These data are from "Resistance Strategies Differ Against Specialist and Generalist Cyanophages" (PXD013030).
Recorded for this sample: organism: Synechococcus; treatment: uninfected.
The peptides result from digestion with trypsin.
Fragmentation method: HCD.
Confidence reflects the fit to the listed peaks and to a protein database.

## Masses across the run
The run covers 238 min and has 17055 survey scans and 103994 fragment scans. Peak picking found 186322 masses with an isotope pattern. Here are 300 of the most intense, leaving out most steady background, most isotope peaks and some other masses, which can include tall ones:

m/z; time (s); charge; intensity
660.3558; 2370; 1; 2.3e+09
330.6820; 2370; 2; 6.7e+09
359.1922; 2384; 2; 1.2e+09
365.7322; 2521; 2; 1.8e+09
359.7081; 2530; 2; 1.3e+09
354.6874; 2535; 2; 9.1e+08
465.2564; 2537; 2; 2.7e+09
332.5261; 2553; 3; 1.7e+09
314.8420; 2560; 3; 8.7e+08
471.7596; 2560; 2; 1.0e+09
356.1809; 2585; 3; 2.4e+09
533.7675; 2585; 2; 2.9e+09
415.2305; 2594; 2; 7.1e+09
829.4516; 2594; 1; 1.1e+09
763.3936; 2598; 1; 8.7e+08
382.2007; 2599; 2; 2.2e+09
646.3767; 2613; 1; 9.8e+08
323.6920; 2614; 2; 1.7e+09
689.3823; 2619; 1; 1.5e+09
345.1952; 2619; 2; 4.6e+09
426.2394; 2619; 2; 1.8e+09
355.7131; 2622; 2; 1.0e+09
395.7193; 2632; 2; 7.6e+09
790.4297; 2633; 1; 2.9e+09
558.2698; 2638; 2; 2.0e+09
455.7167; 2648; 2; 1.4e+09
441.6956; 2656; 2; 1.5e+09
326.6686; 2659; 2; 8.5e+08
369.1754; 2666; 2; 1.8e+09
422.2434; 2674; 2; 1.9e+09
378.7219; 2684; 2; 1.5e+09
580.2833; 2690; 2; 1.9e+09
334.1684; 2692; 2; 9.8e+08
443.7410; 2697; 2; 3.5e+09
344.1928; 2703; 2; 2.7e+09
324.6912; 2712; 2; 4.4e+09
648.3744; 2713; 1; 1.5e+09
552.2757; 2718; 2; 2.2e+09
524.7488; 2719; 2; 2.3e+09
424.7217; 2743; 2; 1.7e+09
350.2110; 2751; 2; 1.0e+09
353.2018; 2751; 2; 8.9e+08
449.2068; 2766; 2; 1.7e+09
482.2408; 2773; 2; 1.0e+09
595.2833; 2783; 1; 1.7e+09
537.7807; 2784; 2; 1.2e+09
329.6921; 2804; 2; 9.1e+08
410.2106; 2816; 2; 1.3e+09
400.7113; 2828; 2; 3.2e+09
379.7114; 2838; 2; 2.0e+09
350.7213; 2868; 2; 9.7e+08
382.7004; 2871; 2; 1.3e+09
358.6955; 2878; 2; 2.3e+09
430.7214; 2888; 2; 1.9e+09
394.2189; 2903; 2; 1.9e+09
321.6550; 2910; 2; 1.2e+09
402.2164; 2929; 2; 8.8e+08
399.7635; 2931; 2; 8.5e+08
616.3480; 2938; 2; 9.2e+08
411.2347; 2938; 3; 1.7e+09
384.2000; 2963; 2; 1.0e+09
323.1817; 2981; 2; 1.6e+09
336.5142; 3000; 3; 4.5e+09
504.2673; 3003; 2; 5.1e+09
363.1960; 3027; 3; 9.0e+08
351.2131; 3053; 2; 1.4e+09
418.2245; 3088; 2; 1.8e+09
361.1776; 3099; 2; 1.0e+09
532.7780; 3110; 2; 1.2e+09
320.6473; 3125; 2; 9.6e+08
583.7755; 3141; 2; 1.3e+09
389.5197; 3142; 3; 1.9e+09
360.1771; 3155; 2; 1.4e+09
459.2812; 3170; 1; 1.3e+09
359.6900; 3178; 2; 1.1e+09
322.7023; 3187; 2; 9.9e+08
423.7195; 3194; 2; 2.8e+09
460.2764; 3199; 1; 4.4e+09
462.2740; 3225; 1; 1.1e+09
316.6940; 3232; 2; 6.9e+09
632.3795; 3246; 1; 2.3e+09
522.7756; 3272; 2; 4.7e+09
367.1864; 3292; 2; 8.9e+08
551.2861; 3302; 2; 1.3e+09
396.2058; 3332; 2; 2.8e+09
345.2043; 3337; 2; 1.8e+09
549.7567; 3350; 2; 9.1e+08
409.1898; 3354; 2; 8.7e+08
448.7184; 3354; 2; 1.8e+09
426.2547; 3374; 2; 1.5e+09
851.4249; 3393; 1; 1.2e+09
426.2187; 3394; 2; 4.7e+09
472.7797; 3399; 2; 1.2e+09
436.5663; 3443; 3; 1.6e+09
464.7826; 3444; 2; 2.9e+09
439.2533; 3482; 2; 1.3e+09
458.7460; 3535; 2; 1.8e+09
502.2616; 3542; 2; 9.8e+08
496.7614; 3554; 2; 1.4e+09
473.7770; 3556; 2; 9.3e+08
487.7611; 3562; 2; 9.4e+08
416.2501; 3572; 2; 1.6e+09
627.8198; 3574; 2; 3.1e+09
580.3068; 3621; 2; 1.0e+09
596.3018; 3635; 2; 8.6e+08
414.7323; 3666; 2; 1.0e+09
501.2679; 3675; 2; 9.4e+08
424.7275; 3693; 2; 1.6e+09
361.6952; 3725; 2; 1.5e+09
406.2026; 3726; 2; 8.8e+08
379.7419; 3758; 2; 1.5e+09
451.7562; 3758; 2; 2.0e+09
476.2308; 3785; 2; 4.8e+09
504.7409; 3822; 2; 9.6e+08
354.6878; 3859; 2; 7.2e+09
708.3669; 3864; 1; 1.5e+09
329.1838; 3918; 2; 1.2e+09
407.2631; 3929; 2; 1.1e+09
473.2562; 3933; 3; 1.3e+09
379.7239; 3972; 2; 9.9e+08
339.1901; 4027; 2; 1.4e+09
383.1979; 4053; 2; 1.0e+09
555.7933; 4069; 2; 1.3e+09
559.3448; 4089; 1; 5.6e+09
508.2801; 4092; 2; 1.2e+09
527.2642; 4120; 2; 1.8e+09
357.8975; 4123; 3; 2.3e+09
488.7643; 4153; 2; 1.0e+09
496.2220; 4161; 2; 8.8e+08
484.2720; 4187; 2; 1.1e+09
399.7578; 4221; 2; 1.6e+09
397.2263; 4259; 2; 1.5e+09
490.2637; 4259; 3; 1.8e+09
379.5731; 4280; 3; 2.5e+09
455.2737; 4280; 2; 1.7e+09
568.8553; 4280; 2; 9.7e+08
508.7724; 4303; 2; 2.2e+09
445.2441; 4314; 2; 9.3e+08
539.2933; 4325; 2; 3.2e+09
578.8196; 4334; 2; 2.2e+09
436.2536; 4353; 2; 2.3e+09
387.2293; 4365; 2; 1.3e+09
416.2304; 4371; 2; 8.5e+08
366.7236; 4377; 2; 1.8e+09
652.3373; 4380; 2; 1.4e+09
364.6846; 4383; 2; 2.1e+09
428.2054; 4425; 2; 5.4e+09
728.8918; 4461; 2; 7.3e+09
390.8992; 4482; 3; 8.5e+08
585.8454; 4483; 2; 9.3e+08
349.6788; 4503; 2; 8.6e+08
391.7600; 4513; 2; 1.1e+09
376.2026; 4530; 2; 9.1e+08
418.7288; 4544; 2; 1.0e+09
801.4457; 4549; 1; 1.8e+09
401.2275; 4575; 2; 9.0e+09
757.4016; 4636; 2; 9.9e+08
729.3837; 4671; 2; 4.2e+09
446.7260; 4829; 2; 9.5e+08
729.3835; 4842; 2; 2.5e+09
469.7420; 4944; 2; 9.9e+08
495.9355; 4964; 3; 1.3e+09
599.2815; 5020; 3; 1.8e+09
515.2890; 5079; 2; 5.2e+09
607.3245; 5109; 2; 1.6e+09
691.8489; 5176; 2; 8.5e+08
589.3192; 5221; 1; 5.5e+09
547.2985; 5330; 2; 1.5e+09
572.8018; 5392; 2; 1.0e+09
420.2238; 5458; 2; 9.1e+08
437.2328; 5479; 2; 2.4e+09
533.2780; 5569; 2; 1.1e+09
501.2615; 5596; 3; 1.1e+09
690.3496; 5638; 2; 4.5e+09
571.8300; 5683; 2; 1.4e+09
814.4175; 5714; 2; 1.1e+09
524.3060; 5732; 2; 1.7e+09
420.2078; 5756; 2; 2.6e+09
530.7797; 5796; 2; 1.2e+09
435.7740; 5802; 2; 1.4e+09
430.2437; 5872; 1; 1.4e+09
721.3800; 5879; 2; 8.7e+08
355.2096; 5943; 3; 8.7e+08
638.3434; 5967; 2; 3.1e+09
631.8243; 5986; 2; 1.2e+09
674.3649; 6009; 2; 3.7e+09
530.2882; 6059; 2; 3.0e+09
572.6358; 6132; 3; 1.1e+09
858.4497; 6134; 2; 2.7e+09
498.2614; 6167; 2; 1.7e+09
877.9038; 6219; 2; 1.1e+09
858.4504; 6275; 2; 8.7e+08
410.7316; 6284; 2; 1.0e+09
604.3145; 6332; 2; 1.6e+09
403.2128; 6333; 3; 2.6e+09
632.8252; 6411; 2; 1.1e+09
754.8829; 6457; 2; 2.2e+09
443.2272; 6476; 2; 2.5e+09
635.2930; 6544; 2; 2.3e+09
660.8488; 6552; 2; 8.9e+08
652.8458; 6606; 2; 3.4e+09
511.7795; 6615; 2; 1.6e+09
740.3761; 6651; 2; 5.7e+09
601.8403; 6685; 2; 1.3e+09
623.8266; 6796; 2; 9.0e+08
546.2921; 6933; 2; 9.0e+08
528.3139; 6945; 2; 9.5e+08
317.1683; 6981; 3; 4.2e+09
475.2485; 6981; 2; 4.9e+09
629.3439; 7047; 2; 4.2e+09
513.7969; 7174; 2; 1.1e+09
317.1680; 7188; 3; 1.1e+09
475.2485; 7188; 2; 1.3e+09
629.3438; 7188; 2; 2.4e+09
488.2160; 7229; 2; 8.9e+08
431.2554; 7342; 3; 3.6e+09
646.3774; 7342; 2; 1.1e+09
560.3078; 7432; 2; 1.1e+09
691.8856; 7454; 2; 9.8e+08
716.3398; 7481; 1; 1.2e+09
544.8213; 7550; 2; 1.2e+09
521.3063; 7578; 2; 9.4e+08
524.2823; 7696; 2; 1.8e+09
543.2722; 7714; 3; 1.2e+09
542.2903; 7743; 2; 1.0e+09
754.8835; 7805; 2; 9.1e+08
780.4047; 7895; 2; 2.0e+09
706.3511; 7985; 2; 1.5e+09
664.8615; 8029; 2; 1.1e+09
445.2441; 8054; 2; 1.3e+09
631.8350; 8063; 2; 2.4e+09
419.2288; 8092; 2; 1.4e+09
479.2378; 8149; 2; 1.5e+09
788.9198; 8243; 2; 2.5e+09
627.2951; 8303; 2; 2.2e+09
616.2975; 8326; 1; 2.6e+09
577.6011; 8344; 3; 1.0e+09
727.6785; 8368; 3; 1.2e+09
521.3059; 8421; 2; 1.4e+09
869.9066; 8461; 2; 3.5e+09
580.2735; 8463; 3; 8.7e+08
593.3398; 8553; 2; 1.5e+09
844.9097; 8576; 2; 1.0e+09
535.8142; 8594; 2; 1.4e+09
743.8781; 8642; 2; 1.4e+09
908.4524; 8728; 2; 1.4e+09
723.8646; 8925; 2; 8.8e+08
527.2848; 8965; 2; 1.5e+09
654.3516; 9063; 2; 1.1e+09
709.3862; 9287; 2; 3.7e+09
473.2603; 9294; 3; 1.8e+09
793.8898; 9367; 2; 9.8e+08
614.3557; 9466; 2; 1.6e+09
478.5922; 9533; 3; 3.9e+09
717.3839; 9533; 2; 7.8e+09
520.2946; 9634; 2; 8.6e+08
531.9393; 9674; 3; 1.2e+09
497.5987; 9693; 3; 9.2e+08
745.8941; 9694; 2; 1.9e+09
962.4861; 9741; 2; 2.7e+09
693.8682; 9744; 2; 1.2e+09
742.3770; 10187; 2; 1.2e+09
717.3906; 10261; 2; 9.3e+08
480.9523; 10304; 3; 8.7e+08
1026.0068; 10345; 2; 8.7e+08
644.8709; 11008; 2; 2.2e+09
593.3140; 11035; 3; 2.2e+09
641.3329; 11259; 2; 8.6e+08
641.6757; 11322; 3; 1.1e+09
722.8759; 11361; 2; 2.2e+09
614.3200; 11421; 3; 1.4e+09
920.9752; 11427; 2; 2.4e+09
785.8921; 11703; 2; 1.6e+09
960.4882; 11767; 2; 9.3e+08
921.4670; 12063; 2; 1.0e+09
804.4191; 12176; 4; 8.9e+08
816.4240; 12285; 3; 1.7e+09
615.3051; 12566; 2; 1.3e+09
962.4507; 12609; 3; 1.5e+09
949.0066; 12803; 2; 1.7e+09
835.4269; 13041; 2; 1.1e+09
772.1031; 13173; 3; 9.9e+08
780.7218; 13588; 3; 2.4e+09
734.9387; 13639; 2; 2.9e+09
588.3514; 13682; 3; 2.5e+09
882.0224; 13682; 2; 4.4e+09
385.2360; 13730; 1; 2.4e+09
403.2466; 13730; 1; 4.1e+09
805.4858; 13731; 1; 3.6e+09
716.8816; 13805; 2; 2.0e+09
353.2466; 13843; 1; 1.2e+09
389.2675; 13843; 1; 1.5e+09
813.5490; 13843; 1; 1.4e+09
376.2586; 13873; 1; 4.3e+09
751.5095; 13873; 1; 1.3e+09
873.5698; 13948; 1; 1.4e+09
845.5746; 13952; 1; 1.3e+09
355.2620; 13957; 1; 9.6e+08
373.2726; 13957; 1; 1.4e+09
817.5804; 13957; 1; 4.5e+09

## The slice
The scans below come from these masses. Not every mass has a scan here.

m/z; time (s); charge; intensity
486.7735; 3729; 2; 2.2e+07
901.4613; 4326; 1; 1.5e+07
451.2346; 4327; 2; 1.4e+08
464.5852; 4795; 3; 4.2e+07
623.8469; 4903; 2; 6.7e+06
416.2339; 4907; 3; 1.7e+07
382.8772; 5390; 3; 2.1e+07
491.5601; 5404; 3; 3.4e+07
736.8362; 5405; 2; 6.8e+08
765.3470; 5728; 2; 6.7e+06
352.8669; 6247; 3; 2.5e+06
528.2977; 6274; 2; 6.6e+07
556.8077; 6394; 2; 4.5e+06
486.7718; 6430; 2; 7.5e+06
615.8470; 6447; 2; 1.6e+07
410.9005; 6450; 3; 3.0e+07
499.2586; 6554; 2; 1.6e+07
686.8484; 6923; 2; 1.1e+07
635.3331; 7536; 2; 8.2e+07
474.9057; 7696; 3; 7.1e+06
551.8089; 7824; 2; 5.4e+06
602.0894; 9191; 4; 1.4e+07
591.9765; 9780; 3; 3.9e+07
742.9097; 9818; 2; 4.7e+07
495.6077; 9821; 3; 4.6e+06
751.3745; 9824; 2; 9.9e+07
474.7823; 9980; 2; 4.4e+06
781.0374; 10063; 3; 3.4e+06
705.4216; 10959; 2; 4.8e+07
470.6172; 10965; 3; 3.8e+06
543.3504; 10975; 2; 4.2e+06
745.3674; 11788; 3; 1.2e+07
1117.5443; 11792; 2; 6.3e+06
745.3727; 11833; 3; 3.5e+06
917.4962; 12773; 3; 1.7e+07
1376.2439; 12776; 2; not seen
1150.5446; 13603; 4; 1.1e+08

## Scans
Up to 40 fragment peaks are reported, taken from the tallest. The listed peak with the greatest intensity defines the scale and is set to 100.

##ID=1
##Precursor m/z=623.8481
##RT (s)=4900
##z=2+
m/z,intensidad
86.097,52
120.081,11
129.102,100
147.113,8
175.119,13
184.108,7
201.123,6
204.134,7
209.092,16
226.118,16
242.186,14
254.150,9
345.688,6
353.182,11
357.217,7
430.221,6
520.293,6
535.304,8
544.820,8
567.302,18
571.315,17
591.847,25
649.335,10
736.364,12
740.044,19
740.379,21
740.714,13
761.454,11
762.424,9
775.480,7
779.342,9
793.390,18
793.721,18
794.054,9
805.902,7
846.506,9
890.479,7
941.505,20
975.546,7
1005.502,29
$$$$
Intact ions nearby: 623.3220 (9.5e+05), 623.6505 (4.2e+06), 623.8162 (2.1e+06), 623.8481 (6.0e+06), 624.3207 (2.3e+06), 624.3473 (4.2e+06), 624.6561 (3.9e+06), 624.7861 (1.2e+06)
Suggested sequence: LKDQLEVVM[Oxidation]R
Probability correct: 90%
Ion assignments: 86.097 immonium L/I, 175.119 y1, 242.186 b2, 357.217 b3, 520.293 y4, 535.304 y9-CH4SO^2, 567.302 y9^2, 591.847 parent-CH4SO^2, 649.335 y5, 762.424 y6, 890.479 y7, 941.505 y8-CH4SO, 1005.502 y8

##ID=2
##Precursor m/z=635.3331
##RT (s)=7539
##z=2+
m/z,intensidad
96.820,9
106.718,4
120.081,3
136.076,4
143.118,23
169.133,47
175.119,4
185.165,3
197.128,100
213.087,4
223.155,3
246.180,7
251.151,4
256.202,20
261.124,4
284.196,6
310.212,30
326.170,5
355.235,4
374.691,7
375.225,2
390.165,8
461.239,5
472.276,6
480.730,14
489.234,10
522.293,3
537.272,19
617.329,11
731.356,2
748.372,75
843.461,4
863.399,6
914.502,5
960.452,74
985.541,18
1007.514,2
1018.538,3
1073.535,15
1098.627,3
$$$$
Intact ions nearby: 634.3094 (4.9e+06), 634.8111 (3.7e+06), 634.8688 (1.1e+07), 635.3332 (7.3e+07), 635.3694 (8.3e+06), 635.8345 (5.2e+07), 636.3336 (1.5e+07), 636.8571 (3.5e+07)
Suggested sequence: PVLPDPQFNSR
Probability correct: 99%
Ion assignments: 120.081 immonium F, 169.133 a2, 175.119 y1, 197.128 b2, 213.087 int PD, 310.212 b3, 326.170 int LPD, 374.691 y6^2, 480.730 y8^2, 522.293 b5, 537.272 y9^2, 748.372 y6, 863.399 y7, 960.452 y8, 1073.535 y9

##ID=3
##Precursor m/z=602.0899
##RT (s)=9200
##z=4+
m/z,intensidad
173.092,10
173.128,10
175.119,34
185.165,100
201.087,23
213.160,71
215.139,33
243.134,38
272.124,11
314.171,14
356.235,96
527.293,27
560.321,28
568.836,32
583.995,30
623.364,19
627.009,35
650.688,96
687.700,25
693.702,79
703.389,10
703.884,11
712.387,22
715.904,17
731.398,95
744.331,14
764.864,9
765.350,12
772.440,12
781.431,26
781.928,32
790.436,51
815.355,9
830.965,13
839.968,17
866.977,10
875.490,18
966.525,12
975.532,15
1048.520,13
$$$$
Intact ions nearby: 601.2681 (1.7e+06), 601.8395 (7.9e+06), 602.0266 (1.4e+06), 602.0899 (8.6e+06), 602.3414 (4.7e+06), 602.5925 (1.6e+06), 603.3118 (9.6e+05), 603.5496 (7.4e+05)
Suggested sequence: LVIEAEAVGVTADGRPDGRPLLR selected as M+1
Probability correct: 99%
Ion assignments: 173.092 int TA, 175.119 y1, 185.165 a2, 201.087 int EA, 213.160 b2, 215.139 int IE-CO, 243.134 int IE, 272.124 int AEA, 314.171 int IEA, 356.235 y6^2, 527.293 y15^3, 560.321 y16^3, 568.836 y10^2, 583.995 y17^3, 627.009 y18^3, 650.688 y19^3, 693.702 y20^3, 703.389 y13-H2O^2, 703.884 y13-NH3^2, 712.387 y13^2, 731.398 y21^3, 781.431 y15-H2O^2, 781.928 y15-NH3^2, 790.436 y15^2, 830.965 y16-H2O^2, 839.968 y16^2, 866.977 y17-NH3^2, 875.490 y17^2, 966.525 y19-H2O^2, 975.532 y19^2

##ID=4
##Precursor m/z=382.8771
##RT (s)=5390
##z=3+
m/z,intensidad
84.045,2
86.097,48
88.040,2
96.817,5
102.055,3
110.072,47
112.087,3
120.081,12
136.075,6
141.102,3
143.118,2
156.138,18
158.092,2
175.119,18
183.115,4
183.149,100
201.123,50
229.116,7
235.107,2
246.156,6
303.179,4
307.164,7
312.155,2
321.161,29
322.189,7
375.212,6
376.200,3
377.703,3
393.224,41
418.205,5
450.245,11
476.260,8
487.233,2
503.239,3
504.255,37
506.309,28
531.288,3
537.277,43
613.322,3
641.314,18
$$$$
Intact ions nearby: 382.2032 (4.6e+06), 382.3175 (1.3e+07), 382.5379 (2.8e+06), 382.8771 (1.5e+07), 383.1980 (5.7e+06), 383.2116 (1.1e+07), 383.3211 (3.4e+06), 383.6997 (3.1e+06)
Suggested sequence: RAFEHIFAR
Probability correct: 99%
Ion assignments: 84.045 immonium E-H2O, 86.097 immonium L/I, 102.055 immonium E, 110.072 immonium H, 112.087 immonium R-NH3, 120.081 immonium F, 158.092 y1-NH3, 175.119 y1, 246.156 y2, 307.164 y7^3, 312.155 b5-H2O^2, 321.161 b5^2, 322.189 y5^2, 375.212 b3, 376.200 y3-NH3, 377.703 b6^2, 393.224 y3, 476.260 a4, 487.233 b4-NH3, 504.255 b4, 506.309 y4, 613.322 a5, 641.314 b5

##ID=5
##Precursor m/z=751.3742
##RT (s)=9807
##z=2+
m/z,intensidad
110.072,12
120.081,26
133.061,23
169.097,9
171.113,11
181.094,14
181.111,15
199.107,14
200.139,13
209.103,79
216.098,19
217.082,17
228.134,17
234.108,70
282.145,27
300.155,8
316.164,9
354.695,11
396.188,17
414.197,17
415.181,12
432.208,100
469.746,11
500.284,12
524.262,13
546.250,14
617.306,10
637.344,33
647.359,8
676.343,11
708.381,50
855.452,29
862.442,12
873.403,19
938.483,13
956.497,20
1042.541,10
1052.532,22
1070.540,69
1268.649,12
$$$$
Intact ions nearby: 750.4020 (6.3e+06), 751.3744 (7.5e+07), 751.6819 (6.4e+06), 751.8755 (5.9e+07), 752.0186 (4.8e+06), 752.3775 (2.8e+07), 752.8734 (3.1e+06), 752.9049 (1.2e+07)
Suggested sequence: HAPAFLAFTNPTTN
Probability correct: 99%
Ion assignments: 110.072 immonium H, 120.081 immonium F, 133.061 y1, 169.097 int AP, 171.113 int PT-CO, 181.111 a2, 199.107 int PT, 209.103 b2, 216.098 y2-H2O, 217.082 y2-NH3, 234.108 y2, 282.145 int PTT-H2O, 300.155 int PTT, 316.164 int PAF, 354.695 b7^2, 414.197 y4-H2O, 415.181 y4-NH3, 432.208 y4, 469.746 b9-H2O^2, 500.284 int PAFLA, 524.262 b5, 546.250 y5, 637.344 b6, 647.359 int PAFLAF, 676.343 b13-H2O^2, 708.381 b7, 855.452 b8, 938.483 b9-H2O, 956.497 b9, 1042.541 a10, 1052.532 b10-H2O, 1070.540 b10, 1268.649 b12

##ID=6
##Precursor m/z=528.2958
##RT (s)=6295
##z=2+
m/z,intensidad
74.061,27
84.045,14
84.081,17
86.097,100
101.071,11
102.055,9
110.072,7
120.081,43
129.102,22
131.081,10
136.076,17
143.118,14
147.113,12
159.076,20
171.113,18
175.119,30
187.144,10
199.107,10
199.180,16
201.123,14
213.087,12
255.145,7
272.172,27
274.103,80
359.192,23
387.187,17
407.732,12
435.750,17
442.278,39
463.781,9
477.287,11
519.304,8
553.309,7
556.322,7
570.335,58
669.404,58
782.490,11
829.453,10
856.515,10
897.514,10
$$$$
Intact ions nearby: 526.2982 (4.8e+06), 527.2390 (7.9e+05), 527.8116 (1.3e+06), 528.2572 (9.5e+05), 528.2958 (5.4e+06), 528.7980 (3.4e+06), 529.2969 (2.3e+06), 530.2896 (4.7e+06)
Suggested sequence: TGDIVQGLPR
Probability correct: 99%
Ion assignments: 74.061 a1, 84.045 immonium Q-NH3, 86.097 immonium L/I, 101.071 immonium Q, 131.081 a2, 143.118 int GL-CO, 159.076 b2, 171.113 int GL, 175.119 y1, 255.145 y2-NH3, 272.172 y2, 274.103 b3, 359.192 a4, 387.187 b4, 442.278 y4, 553.309 y5-NH3, 570.335 y5, 669.404 y6, 782.490 y7, 897.514 y8

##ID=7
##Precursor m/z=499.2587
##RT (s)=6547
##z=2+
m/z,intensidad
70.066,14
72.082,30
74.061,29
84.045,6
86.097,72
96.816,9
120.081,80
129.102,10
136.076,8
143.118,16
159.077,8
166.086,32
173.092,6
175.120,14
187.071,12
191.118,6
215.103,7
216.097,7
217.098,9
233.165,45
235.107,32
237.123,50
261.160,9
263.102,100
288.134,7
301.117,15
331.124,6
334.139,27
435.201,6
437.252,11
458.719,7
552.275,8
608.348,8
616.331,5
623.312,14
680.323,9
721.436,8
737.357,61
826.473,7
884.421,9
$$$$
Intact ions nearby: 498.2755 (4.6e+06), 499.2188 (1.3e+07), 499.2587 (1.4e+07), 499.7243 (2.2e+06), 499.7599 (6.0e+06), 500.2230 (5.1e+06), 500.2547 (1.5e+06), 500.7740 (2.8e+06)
Suggested sequence: LFNADVYR
Probability correct: 99%
Ion assignments: 72.082 immonium V, 86.097 immonium L/I, 120.081 immonium F, 136.076 immonium Y, 159.077 int AD-CO, 175.120 y1, 187.071 int AD, 215.103 int DV, 233.165 a2, 261.160 b2, 437.252 y3, 552.275 y4, 623.312 y5, 737.357 y6, 884.421 y7

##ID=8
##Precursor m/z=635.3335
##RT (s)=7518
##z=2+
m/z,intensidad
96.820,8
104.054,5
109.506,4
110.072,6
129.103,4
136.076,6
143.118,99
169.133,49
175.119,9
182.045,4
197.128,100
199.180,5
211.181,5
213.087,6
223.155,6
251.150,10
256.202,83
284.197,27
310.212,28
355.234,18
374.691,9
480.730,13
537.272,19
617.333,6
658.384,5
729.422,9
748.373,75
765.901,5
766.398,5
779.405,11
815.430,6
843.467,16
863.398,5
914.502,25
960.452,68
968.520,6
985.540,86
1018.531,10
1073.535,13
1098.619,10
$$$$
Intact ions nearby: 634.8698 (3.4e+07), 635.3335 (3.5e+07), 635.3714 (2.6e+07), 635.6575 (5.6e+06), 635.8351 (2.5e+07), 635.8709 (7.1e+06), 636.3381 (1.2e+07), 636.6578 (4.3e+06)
The same precursor as scan 2 and at about the same time. The peaks in common include that scan's y1, y6, y6^2, y7, y8, y8^2, y9 and y9^2.
Suggested sequence: PVLPDPQFNSR
Probability correct: 99%
Ion assignments: 169.133 a2, 175.119 y1, 197.128 b2, 213.087 int PD, 310.212 b3, 374.691 y6^2, 480.730 y8^2, 537.272 y9^2, 748.373 y6, 863.398 y7, 960.452 y8, 1073.535 y9

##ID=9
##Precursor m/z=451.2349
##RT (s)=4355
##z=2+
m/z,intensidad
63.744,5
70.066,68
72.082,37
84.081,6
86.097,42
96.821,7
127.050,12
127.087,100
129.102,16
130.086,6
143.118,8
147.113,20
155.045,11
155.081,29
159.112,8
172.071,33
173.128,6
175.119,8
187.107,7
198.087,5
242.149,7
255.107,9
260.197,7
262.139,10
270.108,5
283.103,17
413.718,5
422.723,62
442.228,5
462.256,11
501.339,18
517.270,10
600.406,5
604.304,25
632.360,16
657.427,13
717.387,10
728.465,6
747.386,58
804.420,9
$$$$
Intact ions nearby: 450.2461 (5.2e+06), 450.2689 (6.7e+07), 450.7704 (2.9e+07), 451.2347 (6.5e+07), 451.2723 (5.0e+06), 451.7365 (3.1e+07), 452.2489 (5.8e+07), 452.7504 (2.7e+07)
Suggested sequence: GPN[Deamidated]GLSLDK
Probability correct: 99%
Ion assignments: 70.066 immonium P, 84.081 immonium K-NH3, 86.097 immonium L/I, 127.087 a2, 129.102 y1-H2O, 130.086 y1-NH3, 147.113 y1, 155.081 b2, 262.139 y2, 270.108 b3, 413.718 y8-H2O^2, 422.723 y8^2, 442.228 parent-H2O^2, 462.256 y4, 632.360 y6, 747.386 y7

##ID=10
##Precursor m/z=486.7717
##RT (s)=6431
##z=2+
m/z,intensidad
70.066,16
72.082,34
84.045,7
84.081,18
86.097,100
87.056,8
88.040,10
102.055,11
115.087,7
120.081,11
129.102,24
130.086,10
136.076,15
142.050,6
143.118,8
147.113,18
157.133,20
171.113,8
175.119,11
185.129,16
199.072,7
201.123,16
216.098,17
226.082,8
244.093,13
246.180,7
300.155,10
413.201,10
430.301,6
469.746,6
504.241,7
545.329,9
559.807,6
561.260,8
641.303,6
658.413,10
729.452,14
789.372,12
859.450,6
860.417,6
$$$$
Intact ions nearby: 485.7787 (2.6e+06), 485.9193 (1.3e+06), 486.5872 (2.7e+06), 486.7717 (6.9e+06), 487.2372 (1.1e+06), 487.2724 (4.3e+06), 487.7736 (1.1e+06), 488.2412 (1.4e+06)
Suggested sequence: NEALN[Deamidated]AIVK
Probability correct: 99%
Ion assignments: 72.082 immonium V, 84.045 immonium E-H2O, 84.081 immonium K-NH3, 86.097 immonium L/I, 87.056 a1, 102.055 immonium E, 129.102 y1-H2O, 130.086 y1-NH3, 147.113 y1, 157.133 int AL-CO, 185.129 int AL, 216.098 a2, 226.082 b2-H2O, 244.093 b2, 246.180 y2, 300.155 int ALN[Deamidated], 430.301 y4, 545.329 y5, 658.413 y6, 729.452 y7

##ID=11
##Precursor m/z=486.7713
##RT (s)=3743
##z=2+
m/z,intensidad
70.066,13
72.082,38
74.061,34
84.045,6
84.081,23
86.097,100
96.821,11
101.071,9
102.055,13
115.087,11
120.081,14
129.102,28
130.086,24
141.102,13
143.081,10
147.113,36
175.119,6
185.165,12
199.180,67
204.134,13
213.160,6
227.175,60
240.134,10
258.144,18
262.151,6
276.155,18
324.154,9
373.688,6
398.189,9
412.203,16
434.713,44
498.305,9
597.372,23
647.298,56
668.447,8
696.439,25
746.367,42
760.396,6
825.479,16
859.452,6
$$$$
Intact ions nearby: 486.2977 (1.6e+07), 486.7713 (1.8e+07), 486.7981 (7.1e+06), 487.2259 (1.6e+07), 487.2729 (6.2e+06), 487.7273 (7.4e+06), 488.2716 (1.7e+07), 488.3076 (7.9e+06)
Suggested sequence: IIVPNDSSK
Probability correct: 98%
Ion assignments: 70.066 immonium P, 72.082 immonium V, 84.081 immonium K-NH3, 86.097 immonium L/I, 129.102 y1-H2O, 130.086 y1-NH3, 147.113 y1, 185.165 int IV-CO, 199.180 a2, 213.160 int IV, 227.175 b2, 324.154 y6^2, 373.688 y7^2, 647.298 y6, 746.367 y7, 859.452 y8

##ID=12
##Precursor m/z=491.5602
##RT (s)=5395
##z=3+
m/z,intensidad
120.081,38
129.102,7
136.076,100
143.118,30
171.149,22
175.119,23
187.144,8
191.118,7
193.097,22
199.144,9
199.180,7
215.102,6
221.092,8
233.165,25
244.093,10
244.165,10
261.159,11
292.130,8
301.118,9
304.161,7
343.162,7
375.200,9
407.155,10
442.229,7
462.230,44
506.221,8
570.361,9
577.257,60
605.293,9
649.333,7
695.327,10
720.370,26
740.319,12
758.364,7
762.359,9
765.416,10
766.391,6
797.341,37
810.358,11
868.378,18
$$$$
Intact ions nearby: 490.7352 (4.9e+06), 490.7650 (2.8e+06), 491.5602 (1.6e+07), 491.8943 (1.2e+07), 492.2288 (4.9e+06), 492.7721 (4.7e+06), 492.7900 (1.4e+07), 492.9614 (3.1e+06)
Suggested sequence: VVDAGYAGYDSAER
Probability correct: 99%
Ion assignments: 136.076 immonium Y, 171.149 a2, 175.119 y1, 193.097 int GY-CO, 199.144 b2, 215.102 int VD, 221.092 int GY, 244.093 int DAG, 292.130 int AGY, 304.161 y2, 343.162 int VDAG, 375.200 y3, 407.155 int DAGY, 442.229 b5, 462.230 y4, 577.257 y5, 605.293 b6, 740.319 y6, 797.341 y7, 868.378 y8

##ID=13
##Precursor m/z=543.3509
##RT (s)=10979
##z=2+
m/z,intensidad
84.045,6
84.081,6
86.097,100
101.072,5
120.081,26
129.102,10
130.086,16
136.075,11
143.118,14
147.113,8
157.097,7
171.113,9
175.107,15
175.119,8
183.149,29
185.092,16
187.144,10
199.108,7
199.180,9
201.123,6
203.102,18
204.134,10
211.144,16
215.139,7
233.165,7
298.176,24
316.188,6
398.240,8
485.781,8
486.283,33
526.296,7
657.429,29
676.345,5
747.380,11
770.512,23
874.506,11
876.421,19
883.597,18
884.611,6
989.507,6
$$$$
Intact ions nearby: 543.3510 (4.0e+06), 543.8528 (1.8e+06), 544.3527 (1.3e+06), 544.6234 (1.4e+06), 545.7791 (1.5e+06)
Suggested sequence: TLTLVVALQK
Probability correct: 70%
Ion assignments: 84.045 immonium Q-NH3, 84.081 immonium K-NH3, 86.097 immonium L/I, 101.072 immonium Q, 129.102 y1-H2O, 130.086 y1-NH3, 147.113 y1, 187.144 a2, 215.139 b2, 298.176 b3-H2O, 316.188 b3, 657.429 y6, 770.512 y7

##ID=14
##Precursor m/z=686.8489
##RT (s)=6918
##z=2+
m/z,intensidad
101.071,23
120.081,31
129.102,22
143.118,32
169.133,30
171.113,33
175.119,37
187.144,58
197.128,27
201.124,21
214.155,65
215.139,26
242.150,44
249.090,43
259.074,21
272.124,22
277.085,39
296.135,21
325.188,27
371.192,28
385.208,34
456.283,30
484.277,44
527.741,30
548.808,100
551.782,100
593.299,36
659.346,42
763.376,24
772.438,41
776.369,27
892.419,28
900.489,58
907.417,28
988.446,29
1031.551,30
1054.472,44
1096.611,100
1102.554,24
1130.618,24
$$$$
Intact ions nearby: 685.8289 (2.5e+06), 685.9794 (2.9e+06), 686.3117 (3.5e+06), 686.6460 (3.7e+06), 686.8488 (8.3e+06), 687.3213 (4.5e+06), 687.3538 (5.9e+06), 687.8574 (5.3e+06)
Suggested sequence: M[Oxidation]EPVQINADAIR
Probability correct: 90%
Ion assignments: 101.071 immonium Q, 175.119 y1, 249.090 a2, 259.074 b2-H2O, 277.085 b2, 325.188 int PVQ, 371.192 int ADAI, 548.808 y10^2, 659.346 y6, 772.438 y7, 900.489 y8, 1096.611 y10

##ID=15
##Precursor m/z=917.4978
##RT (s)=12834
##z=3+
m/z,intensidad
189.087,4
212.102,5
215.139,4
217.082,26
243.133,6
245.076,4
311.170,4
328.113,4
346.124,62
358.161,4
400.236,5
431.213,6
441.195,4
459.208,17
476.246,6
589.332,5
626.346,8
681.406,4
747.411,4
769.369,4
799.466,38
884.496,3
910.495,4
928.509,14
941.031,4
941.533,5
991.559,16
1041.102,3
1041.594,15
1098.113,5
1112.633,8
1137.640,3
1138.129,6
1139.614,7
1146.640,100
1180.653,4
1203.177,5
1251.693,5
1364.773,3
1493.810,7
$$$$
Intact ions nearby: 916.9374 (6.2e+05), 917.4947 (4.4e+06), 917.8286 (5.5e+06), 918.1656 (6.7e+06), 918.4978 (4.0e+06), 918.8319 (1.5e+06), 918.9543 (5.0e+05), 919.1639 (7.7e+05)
Suggested sequence: TDELPNVTLRPGMTLAIEPILNAGSK
Probability correct: 99%
Ion assignments: 189.087 a2, 212.102 int PN, 215.139 int TL, 217.082 b2, 243.133 int EL, 245.076 int DE, 311.170 int PNV, 328.113 b3-H2O, 346.124 b3, 358.161 int DEL, 400.236 y8^2, 431.213 a4, 441.195 b4-H2O, 459.208 b4, 476.246 y5, 589.332 y6, 681.406 int PNVTLR, 769.369 b7, 799.466 y8, 884.496 y17^2, 910.495 y9-H2O, 928.509 y9, 941.031 y18^2, 941.533 y18^2 isotope, 991.559 y19^2, 1041.594 y10, 1098.113 y21^2, 1112.633 y11, 1137.640 y22-H2O^2, 1138.129 b21^2, 1139.614 b10, 1146.640 y22^2, 1203.177 y23^2

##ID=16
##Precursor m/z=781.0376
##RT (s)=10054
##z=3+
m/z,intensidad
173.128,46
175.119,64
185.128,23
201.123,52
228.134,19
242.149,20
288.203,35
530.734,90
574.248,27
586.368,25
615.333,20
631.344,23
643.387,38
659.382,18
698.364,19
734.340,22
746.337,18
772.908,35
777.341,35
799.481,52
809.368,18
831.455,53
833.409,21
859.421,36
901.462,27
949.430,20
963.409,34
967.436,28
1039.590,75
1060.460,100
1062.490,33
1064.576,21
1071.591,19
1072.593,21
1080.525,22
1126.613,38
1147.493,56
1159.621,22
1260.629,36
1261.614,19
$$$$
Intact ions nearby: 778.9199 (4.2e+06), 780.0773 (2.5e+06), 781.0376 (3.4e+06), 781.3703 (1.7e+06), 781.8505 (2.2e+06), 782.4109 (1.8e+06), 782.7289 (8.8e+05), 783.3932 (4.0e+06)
Suggested sequence: IASSGFSSTEIISPGEGWC[Carbamidomethyl]AQR selected as M+1
Probability correct: 90%
Ion assignments: 175.119 y1, 185.128 b2, 530.734 y9^2, 574.248 y10^2, 777.341 y6, 949.430 b10-H2O, 963.409 y8, 967.436 b10, 1060.460 y9, 1080.525 b11, 1147.493 y10

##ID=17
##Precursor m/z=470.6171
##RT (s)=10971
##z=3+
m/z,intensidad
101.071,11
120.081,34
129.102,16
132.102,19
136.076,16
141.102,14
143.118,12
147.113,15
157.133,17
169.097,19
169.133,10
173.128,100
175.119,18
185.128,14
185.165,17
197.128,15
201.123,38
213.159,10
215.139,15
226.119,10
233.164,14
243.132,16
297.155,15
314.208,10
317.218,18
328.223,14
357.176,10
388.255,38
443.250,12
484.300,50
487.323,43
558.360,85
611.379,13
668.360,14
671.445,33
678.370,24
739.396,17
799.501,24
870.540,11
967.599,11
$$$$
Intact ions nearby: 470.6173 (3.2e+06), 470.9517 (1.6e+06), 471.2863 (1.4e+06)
Suggested sequence: SILEPAGALAVAGLK
Probability correct: 99%
Ion assignments: 129.102 y1-H2O, 141.102 int PA-CO, 147.113 y1, 157.133 int AL-CO, 169.097 int PA, 173.128 a2, 185.128 int AL, 201.123 b2, 215.139 int LE-CO, 226.119 int PAG, 243.132 int LE, 297.155 int PAGA, 314.208 b3, 317.218 y3, 388.255 y4, 443.250 b4, 484.300 y11^2, 487.323 y5, 558.360 y6, 668.360 b7, 671.445 y7, 739.396 b8, 799.501 y9, 870.540 y10, 967.599 y11

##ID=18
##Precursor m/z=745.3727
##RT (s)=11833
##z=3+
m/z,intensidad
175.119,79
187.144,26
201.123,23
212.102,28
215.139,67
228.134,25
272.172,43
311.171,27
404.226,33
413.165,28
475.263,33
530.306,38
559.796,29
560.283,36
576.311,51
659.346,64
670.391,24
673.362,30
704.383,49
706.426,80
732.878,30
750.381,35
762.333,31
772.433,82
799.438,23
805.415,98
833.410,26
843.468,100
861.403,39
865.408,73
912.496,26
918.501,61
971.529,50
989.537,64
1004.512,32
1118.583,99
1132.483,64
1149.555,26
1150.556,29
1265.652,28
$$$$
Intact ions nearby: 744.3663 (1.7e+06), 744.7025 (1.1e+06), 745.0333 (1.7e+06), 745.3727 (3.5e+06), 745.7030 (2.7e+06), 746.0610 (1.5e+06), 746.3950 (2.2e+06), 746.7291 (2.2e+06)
Suggested sequence: LM[Oxidation]EQGELDEAIALTQTATQR
Probability correct: 90%
Ion assignments: 175.119 y1, 404.226 y3, 475.263 y4, 576.311 y5, 805.415 y7, 918.501 y8, 971.529 y9-H2O, 989.537 y9, 1132.483 b10

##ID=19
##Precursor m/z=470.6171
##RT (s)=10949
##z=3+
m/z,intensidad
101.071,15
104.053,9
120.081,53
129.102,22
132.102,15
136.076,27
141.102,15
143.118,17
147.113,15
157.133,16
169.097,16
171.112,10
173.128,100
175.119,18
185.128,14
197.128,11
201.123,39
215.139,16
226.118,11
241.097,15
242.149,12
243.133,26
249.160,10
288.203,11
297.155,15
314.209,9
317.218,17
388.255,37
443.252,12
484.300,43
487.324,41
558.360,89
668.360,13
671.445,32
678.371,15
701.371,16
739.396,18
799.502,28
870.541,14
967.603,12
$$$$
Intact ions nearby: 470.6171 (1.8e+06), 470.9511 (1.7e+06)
The same precursor as scan 17 and at about the same time. Recurring here: scan 17's y3, y4, y5, y6, y7, y9, y10 and y11^2.
Suggested sequence: SILEPAGALAVAGLK
Probability correct: 99%
Ion assignments: 129.102 y1-H2O, 141.102 int PA-CO, 143.118 int AV-CO, 147.113 y1, 157.133 int AL-CO, 169.097 int PA, 171.112 int AV, 173.128 a2, 185.128 int AL, 201.123 b2, 215.139 int LE-CO, 226.118 int PAG, 242.149 int GAL, 243.133 int LE, 297.155 int PAGA, 314.209 b3, 317.218 y3, 388.255 y4, 443.252 b4, 484.300 y11^2, 487.324 y5, 558.360 y6, 668.360 b7, 671.445 y7, 739.396 b8, 799.502 y9, 870.541 y10

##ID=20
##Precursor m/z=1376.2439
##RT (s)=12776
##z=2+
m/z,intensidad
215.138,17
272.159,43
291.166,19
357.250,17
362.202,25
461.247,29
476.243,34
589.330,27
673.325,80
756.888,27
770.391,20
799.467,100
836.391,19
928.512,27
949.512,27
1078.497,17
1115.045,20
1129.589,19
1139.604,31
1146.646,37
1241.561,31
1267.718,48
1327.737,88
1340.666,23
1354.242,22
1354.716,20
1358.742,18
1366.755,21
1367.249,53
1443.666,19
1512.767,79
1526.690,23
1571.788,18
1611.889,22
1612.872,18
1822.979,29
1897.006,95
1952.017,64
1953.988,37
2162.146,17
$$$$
Suggested sequence: TDELPNVTLRPGMTLAIEPILNAGSK selected as M+1
Probability correct: 90%
Ion assignments: 215.138 int TL, 291.166 y3, 362.202 y4, 476.243 y5, 589.330 y6, 799.467 y8, 928.512 y9, 1129.589 b21-NH3^2, 1139.604 b10, 1146.646 y22^2, 1267.718 y24^2, 1366.755 parent-H2O^2, 1367.249 parent-NH3^2, 1611.889 y16, 1822.979 b17, 1952.017 b18, 2162.146 b20

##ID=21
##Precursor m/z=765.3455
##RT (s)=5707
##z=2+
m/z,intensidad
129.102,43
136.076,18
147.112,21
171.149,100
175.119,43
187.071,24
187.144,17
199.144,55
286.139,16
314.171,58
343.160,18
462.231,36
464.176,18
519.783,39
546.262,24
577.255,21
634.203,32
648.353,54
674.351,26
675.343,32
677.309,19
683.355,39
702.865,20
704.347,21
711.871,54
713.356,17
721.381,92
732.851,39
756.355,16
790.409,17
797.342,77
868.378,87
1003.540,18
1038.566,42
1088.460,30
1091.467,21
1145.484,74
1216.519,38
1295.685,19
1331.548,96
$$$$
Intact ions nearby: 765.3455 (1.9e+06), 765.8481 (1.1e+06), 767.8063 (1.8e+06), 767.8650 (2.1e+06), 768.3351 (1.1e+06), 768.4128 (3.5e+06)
Suggested sequence: unidentified

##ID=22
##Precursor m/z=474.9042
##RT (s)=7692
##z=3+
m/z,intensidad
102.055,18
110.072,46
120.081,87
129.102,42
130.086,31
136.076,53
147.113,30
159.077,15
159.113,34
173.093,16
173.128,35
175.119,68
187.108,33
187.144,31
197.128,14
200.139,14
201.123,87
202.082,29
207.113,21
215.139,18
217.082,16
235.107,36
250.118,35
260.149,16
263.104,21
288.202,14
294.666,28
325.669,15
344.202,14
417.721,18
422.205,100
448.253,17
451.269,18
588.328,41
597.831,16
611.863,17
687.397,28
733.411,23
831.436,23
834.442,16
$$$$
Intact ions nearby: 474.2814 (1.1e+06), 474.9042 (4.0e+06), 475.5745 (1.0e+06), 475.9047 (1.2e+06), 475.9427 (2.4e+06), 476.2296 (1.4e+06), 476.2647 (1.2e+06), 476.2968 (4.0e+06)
Suggested sequence: NYSNITFHLADK
Probability correct: 60%
Ion assignments: 110.072 immonium H, 120.081 immonium F, 129.102 y1-H2O, 130.086 y1-NH3, 136.076 immonium Y, 147.113 y1, 250.118 a2, 831.436 y7

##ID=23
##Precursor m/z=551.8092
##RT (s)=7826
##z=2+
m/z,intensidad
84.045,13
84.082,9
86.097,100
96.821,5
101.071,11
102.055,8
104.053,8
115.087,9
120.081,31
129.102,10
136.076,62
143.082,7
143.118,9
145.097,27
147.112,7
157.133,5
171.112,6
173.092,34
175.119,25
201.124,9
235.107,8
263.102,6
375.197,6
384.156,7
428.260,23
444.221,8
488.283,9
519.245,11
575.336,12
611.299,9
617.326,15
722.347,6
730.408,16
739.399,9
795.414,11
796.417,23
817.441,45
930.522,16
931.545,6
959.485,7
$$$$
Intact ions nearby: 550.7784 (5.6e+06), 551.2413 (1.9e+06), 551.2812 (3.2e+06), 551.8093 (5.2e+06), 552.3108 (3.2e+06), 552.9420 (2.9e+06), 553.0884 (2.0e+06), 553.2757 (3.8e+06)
Suggested sequence: TALSLEIAER
Probability correct: 99%
Ion assignments: 84.045 immonium E-H2O, 86.097 immonium L/I, 102.055 immonium E, 145.097 a2, 173.092 b2, 175.119 y1, 201.124 int LS, 375.197 y3, 488.283 y4, 617.326 y5, 730.408 y6, 817.441 y7, 930.522 y8

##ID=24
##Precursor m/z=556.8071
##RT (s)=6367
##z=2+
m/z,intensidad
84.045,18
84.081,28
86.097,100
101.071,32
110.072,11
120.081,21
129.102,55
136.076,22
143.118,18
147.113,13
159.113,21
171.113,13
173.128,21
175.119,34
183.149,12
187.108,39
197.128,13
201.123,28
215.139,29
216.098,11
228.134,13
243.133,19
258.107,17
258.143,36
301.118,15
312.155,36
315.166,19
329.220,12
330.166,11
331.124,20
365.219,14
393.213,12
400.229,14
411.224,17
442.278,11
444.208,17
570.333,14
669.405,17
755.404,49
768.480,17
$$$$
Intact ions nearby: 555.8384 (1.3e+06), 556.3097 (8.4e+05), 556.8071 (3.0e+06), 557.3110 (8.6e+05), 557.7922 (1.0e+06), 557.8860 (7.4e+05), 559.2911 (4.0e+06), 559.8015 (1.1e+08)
Compared with scan 6, this peptide measures about 57.02 Da heavier. Shared peaks include that scan's y1, y4, y5 and y6. Moved by the same mass: that scan's b2 to 216.098, b3 to 331.124, b4 to 444.208.
Suggested sequence: [Carbamidomethyl]-TGDIVQGLPR
Probability correct: 70%
Ion assignments: 84.045 immonium Q-NH3, 86.097 immonium L/I, 101.071 immonium Q, 175.119 y1, 216.098 b2, 331.124 b3, 442.278 y4, 444.208 b4, 570.333 y5, 669.405 y6

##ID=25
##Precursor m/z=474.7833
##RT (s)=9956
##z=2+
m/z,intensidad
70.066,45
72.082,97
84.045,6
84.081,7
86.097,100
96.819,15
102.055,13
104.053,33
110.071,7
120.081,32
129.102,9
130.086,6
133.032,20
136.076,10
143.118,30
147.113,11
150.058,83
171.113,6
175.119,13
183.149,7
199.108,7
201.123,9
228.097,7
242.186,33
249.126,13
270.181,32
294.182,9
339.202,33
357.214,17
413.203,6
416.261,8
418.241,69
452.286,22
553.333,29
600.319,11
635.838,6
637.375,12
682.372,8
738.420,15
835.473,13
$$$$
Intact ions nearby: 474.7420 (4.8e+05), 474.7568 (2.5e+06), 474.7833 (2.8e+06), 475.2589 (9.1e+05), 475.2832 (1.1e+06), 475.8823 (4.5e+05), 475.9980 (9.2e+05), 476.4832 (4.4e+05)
Suggested sequence: IPTLMVFK
Probability correct: 99%
Ion assignments: 70.066 immonium P, 72.082 immonium V, 84.081 immonium K-NH3, 86.097 immonium L/I, 104.053 immonium M, 120.081 immonium F, 129.102 y1-H2O, 130.086 y1-NH3, 147.113 y1, 171.113 int PT-CO, 183.149 a2, 199.108 int PT, 294.182 y2, 418.241 y7^2, 637.375 y5, 738.420 y6, 835.473 y7

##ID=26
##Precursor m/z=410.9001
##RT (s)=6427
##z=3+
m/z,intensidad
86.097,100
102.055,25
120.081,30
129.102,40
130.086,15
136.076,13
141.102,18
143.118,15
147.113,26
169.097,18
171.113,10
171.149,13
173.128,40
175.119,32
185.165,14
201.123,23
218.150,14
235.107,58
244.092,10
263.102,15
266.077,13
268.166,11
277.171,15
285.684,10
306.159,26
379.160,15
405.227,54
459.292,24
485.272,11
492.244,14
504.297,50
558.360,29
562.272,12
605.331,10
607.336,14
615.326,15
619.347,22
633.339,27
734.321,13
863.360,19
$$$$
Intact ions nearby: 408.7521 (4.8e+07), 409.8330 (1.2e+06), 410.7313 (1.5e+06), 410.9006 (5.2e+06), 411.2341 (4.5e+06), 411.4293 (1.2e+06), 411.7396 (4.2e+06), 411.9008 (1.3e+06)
Against scan 1, this peptide measures about 16.00 Da lighter. Recurring here: scan 1's y1. Moved by the same mass: scan 1's y4 to 504.297, y5 to 633.339.
Suggested sequence: LKDQLEVVMR
Probability correct: 99%
Ion assignments: 86.097 immonium L/I, 102.055 immonium E, 175.119 y1, 306.159 y2, 405.227 y3, 485.272 b4, 504.297 y4, 615.326 y5-H2O, 633.339 y5

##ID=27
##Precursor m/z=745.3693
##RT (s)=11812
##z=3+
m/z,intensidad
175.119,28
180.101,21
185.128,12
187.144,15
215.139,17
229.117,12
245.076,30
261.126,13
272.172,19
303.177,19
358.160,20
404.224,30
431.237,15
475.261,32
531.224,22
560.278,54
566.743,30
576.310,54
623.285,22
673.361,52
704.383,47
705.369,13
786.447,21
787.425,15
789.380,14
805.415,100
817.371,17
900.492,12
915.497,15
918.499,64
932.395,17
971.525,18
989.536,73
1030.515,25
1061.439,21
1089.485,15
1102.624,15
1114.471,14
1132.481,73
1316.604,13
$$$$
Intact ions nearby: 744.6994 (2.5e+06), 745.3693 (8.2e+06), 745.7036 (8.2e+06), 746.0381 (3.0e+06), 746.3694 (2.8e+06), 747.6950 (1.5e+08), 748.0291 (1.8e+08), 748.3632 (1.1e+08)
Same precursor as scan 18 and at about the same time. The peaks in common include scan 18's b10, y1, y3, y4, y5, y7, y8 and y9.
Suggested sequence: LM[Oxidation]EQGELDEAIALTQTATQR
Probability correct: 99%
Ion assignments: 175.119 y1, 185.128 int AI, 187.144 int LT-CO, 215.139 int LT, 229.117 int LD, 245.076 int DE, 261.126 b2, 303.177 y2, 358.160 int ELD, 404.224 y3, 475.261 y4, 576.310 y5, 789.380 a7, 805.415 y7, 817.371 b7, 900.492 y8-H2O, 918.499 y8, 932.395 b8, 971.525 y9-H2O, 989.536 y9, 1061.439 b9, 1102.624 y10, 1114.471 b10-H2O, 1132.481 b10, 1316.604 b12

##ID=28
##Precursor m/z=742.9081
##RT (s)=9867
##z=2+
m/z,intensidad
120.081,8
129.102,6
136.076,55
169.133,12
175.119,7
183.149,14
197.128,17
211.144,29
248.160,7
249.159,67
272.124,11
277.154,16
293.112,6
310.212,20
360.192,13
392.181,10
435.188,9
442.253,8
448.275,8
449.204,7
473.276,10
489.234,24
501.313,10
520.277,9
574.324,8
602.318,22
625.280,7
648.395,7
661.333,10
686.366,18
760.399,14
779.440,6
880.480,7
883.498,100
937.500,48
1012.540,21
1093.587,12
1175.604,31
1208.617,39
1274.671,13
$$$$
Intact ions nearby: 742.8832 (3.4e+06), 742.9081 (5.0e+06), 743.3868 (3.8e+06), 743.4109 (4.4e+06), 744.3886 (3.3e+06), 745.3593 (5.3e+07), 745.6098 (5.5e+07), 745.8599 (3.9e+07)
Suggested sequence: LPVYEPGLDAVVGR
Probability correct: 99%
Ion assignments: 136.076 immonium Y, 169.133 int PV-CO, 175.119 y1, 183.149 a2, 197.128 int PV, 211.144 b2, 293.112 int YE, 310.212 b3, 360.192 int PVY, 442.253 y9^2, 473.276 b4, 489.234 int PVYE, 501.313 y5, 574.324 a5, 602.318 b5, 686.366 y13^2, 883.498 y9, 1012.540 y10, 1175.604 y11, 1274.671 y12
Likely co-fragmented peptide: YIDGVGTMSLSITK (2+), giving 248.160 y2, 277.154 b2, 392.181 b3, 448.275 y4, 449.204 b4, 648.395 y6, 880.480 y8, 937.500 y9, 1093.587 y11, 1208.617 y12

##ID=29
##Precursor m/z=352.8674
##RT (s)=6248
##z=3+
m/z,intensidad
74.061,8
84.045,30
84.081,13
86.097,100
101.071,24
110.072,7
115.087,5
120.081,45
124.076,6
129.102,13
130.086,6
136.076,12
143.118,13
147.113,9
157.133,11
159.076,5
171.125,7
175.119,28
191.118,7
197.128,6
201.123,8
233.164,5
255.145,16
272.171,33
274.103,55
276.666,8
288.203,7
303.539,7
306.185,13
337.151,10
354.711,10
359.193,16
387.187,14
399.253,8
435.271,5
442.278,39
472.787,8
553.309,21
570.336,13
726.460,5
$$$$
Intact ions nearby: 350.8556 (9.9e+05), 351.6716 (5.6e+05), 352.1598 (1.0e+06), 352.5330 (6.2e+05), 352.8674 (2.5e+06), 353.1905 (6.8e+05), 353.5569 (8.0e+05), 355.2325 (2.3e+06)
Suggested sequence: TGDIVQGLPR selected as M+1
Probability correct: 99%
Ion assignments: 74.061 a1, 84.045 immonium Q-NH3, 86.097 immonium L/I, 101.071 immonium Q, 159.076 b2, 175.119 y1, 255.145 y2-NH3, 272.171 y2, 274.103 b3, 359.193 a4, 387.187 b4, 442.278 y4, 553.309 y5-NH3, 570.336 y5

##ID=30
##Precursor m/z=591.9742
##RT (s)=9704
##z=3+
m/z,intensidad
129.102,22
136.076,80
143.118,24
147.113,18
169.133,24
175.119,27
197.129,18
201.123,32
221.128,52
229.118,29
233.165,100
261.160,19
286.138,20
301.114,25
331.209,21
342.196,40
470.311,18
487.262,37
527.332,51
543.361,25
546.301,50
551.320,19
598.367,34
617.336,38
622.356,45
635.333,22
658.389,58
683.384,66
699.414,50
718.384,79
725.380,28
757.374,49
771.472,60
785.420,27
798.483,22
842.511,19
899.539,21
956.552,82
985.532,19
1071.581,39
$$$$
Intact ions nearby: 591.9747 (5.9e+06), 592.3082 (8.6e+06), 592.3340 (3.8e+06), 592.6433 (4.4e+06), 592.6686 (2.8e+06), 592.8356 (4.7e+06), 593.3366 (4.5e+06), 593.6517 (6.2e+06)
Suggested sequence: LFPM[Oxidation]HFGGDNPATLLK
Probability correct: 90%
Ion assignments: 129.102 y1-H2O, 147.113 y1, 233.165 a2, 261.160 b2, 635.333 y12^2, 725.380 y14-CH4SO^2, 757.374 y14^2, 985.532 y10

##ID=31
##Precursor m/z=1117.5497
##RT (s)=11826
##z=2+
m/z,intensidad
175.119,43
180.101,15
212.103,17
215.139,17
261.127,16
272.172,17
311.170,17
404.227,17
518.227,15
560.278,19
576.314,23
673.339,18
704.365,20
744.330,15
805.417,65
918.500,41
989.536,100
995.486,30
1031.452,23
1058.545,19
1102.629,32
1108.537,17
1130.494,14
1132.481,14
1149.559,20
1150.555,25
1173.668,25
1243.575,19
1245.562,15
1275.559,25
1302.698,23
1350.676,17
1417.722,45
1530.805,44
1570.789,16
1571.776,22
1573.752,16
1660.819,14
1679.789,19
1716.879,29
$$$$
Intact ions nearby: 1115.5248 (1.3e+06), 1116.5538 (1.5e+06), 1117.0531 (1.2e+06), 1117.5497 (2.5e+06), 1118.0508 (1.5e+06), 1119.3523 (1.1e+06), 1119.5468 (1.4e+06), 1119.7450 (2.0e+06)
Same neutral mass as scan 27, at another charge and at about the same time. The peaks in common include that scan's b10, y1, y3, y5, y7, y8, y9 and y10.
Suggested sequence: LM[Oxidation]EQGELDEAIALTQTATQR
Probability correct: 99%
Ion assignments: 175.119 y1, 215.139 int LT, 261.127 b2, 404.227 y3, 518.227 b4, 576.314 y5, 704.365 y6, 805.417 y7, 918.500 y8, 989.536 y9, 1102.629 y10, 1108.537 parent-H2O^2, 1132.481 b10, 1173.668 y11, 1245.562 b11, 1302.698 y12, 1417.722 y13, 1530.805 y14, 1716.879 y16

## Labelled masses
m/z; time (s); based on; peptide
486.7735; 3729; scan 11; IIVPNDSSK
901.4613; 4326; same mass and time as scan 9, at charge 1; GPN[Deamidated]GLSLDK
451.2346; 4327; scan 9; GPN[Deamidated]GLSLDK
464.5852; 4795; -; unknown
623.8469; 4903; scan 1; LKDQLEVVM[Oxidation]R
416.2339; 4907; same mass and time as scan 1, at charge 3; LKDQLEVVM[Oxidation]R
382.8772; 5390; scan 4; RAFEHIFAR
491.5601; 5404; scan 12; VVDAGYAGYDSAER
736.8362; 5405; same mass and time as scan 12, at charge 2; VVDAGYAGYDSAER
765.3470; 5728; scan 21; unknown
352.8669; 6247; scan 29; TGDIVQGLPR selected as M+1
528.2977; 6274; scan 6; TGDIVQGLPR
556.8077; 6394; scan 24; [Carbamidomethyl]-TGDIVQGLPR (uncertain)
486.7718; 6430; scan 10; NEALN[Deamidated]AIVK
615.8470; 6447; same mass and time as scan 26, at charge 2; LKDQLEVVMR
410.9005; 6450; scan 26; LKDQLEVVMR
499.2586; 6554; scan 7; LFNADVYR
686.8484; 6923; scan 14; M[Oxidation]EPVQINADAIR
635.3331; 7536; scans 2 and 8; PVLPDPQFNSR
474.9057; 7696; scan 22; NYSNITFHLADK (uncertain)
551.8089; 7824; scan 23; TALSLEIAER
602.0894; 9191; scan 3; LVIEAEAVGVTADGRPDGRPLLR selected as M+1
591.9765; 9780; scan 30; LFPM[Oxidation]HFGGDNPATLLK
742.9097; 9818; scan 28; LPVYEPGLDAVVGR
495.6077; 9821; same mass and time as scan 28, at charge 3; LPVYEPGLDAVVGR
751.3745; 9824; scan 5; HAPAFLAFTNPTTN
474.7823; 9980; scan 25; IPTLMVFK
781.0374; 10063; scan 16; IASSGFSSTEIISPGEGWC[Carbamidomethyl]AQR selected as M+1
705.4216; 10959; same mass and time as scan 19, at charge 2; SILEPAGALAVAGLK
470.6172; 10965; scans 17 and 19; SILEPAGALAVAGLK
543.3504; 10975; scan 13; TLTLVVALQK (uncertain)
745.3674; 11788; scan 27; LM[Oxidation]EQGELDEAIALTQTATQR
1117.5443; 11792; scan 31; LM[Oxidation]EQGELDEAIALTQTATQR
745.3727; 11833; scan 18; LM[Oxidation]EQGELDEAIALTQTATQR
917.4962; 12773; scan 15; TDELPNVTLRPGMTLAIEPILNAGSK
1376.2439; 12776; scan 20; TDELPNVTLRPGMTLAIEPILNAGSK selected as M+1
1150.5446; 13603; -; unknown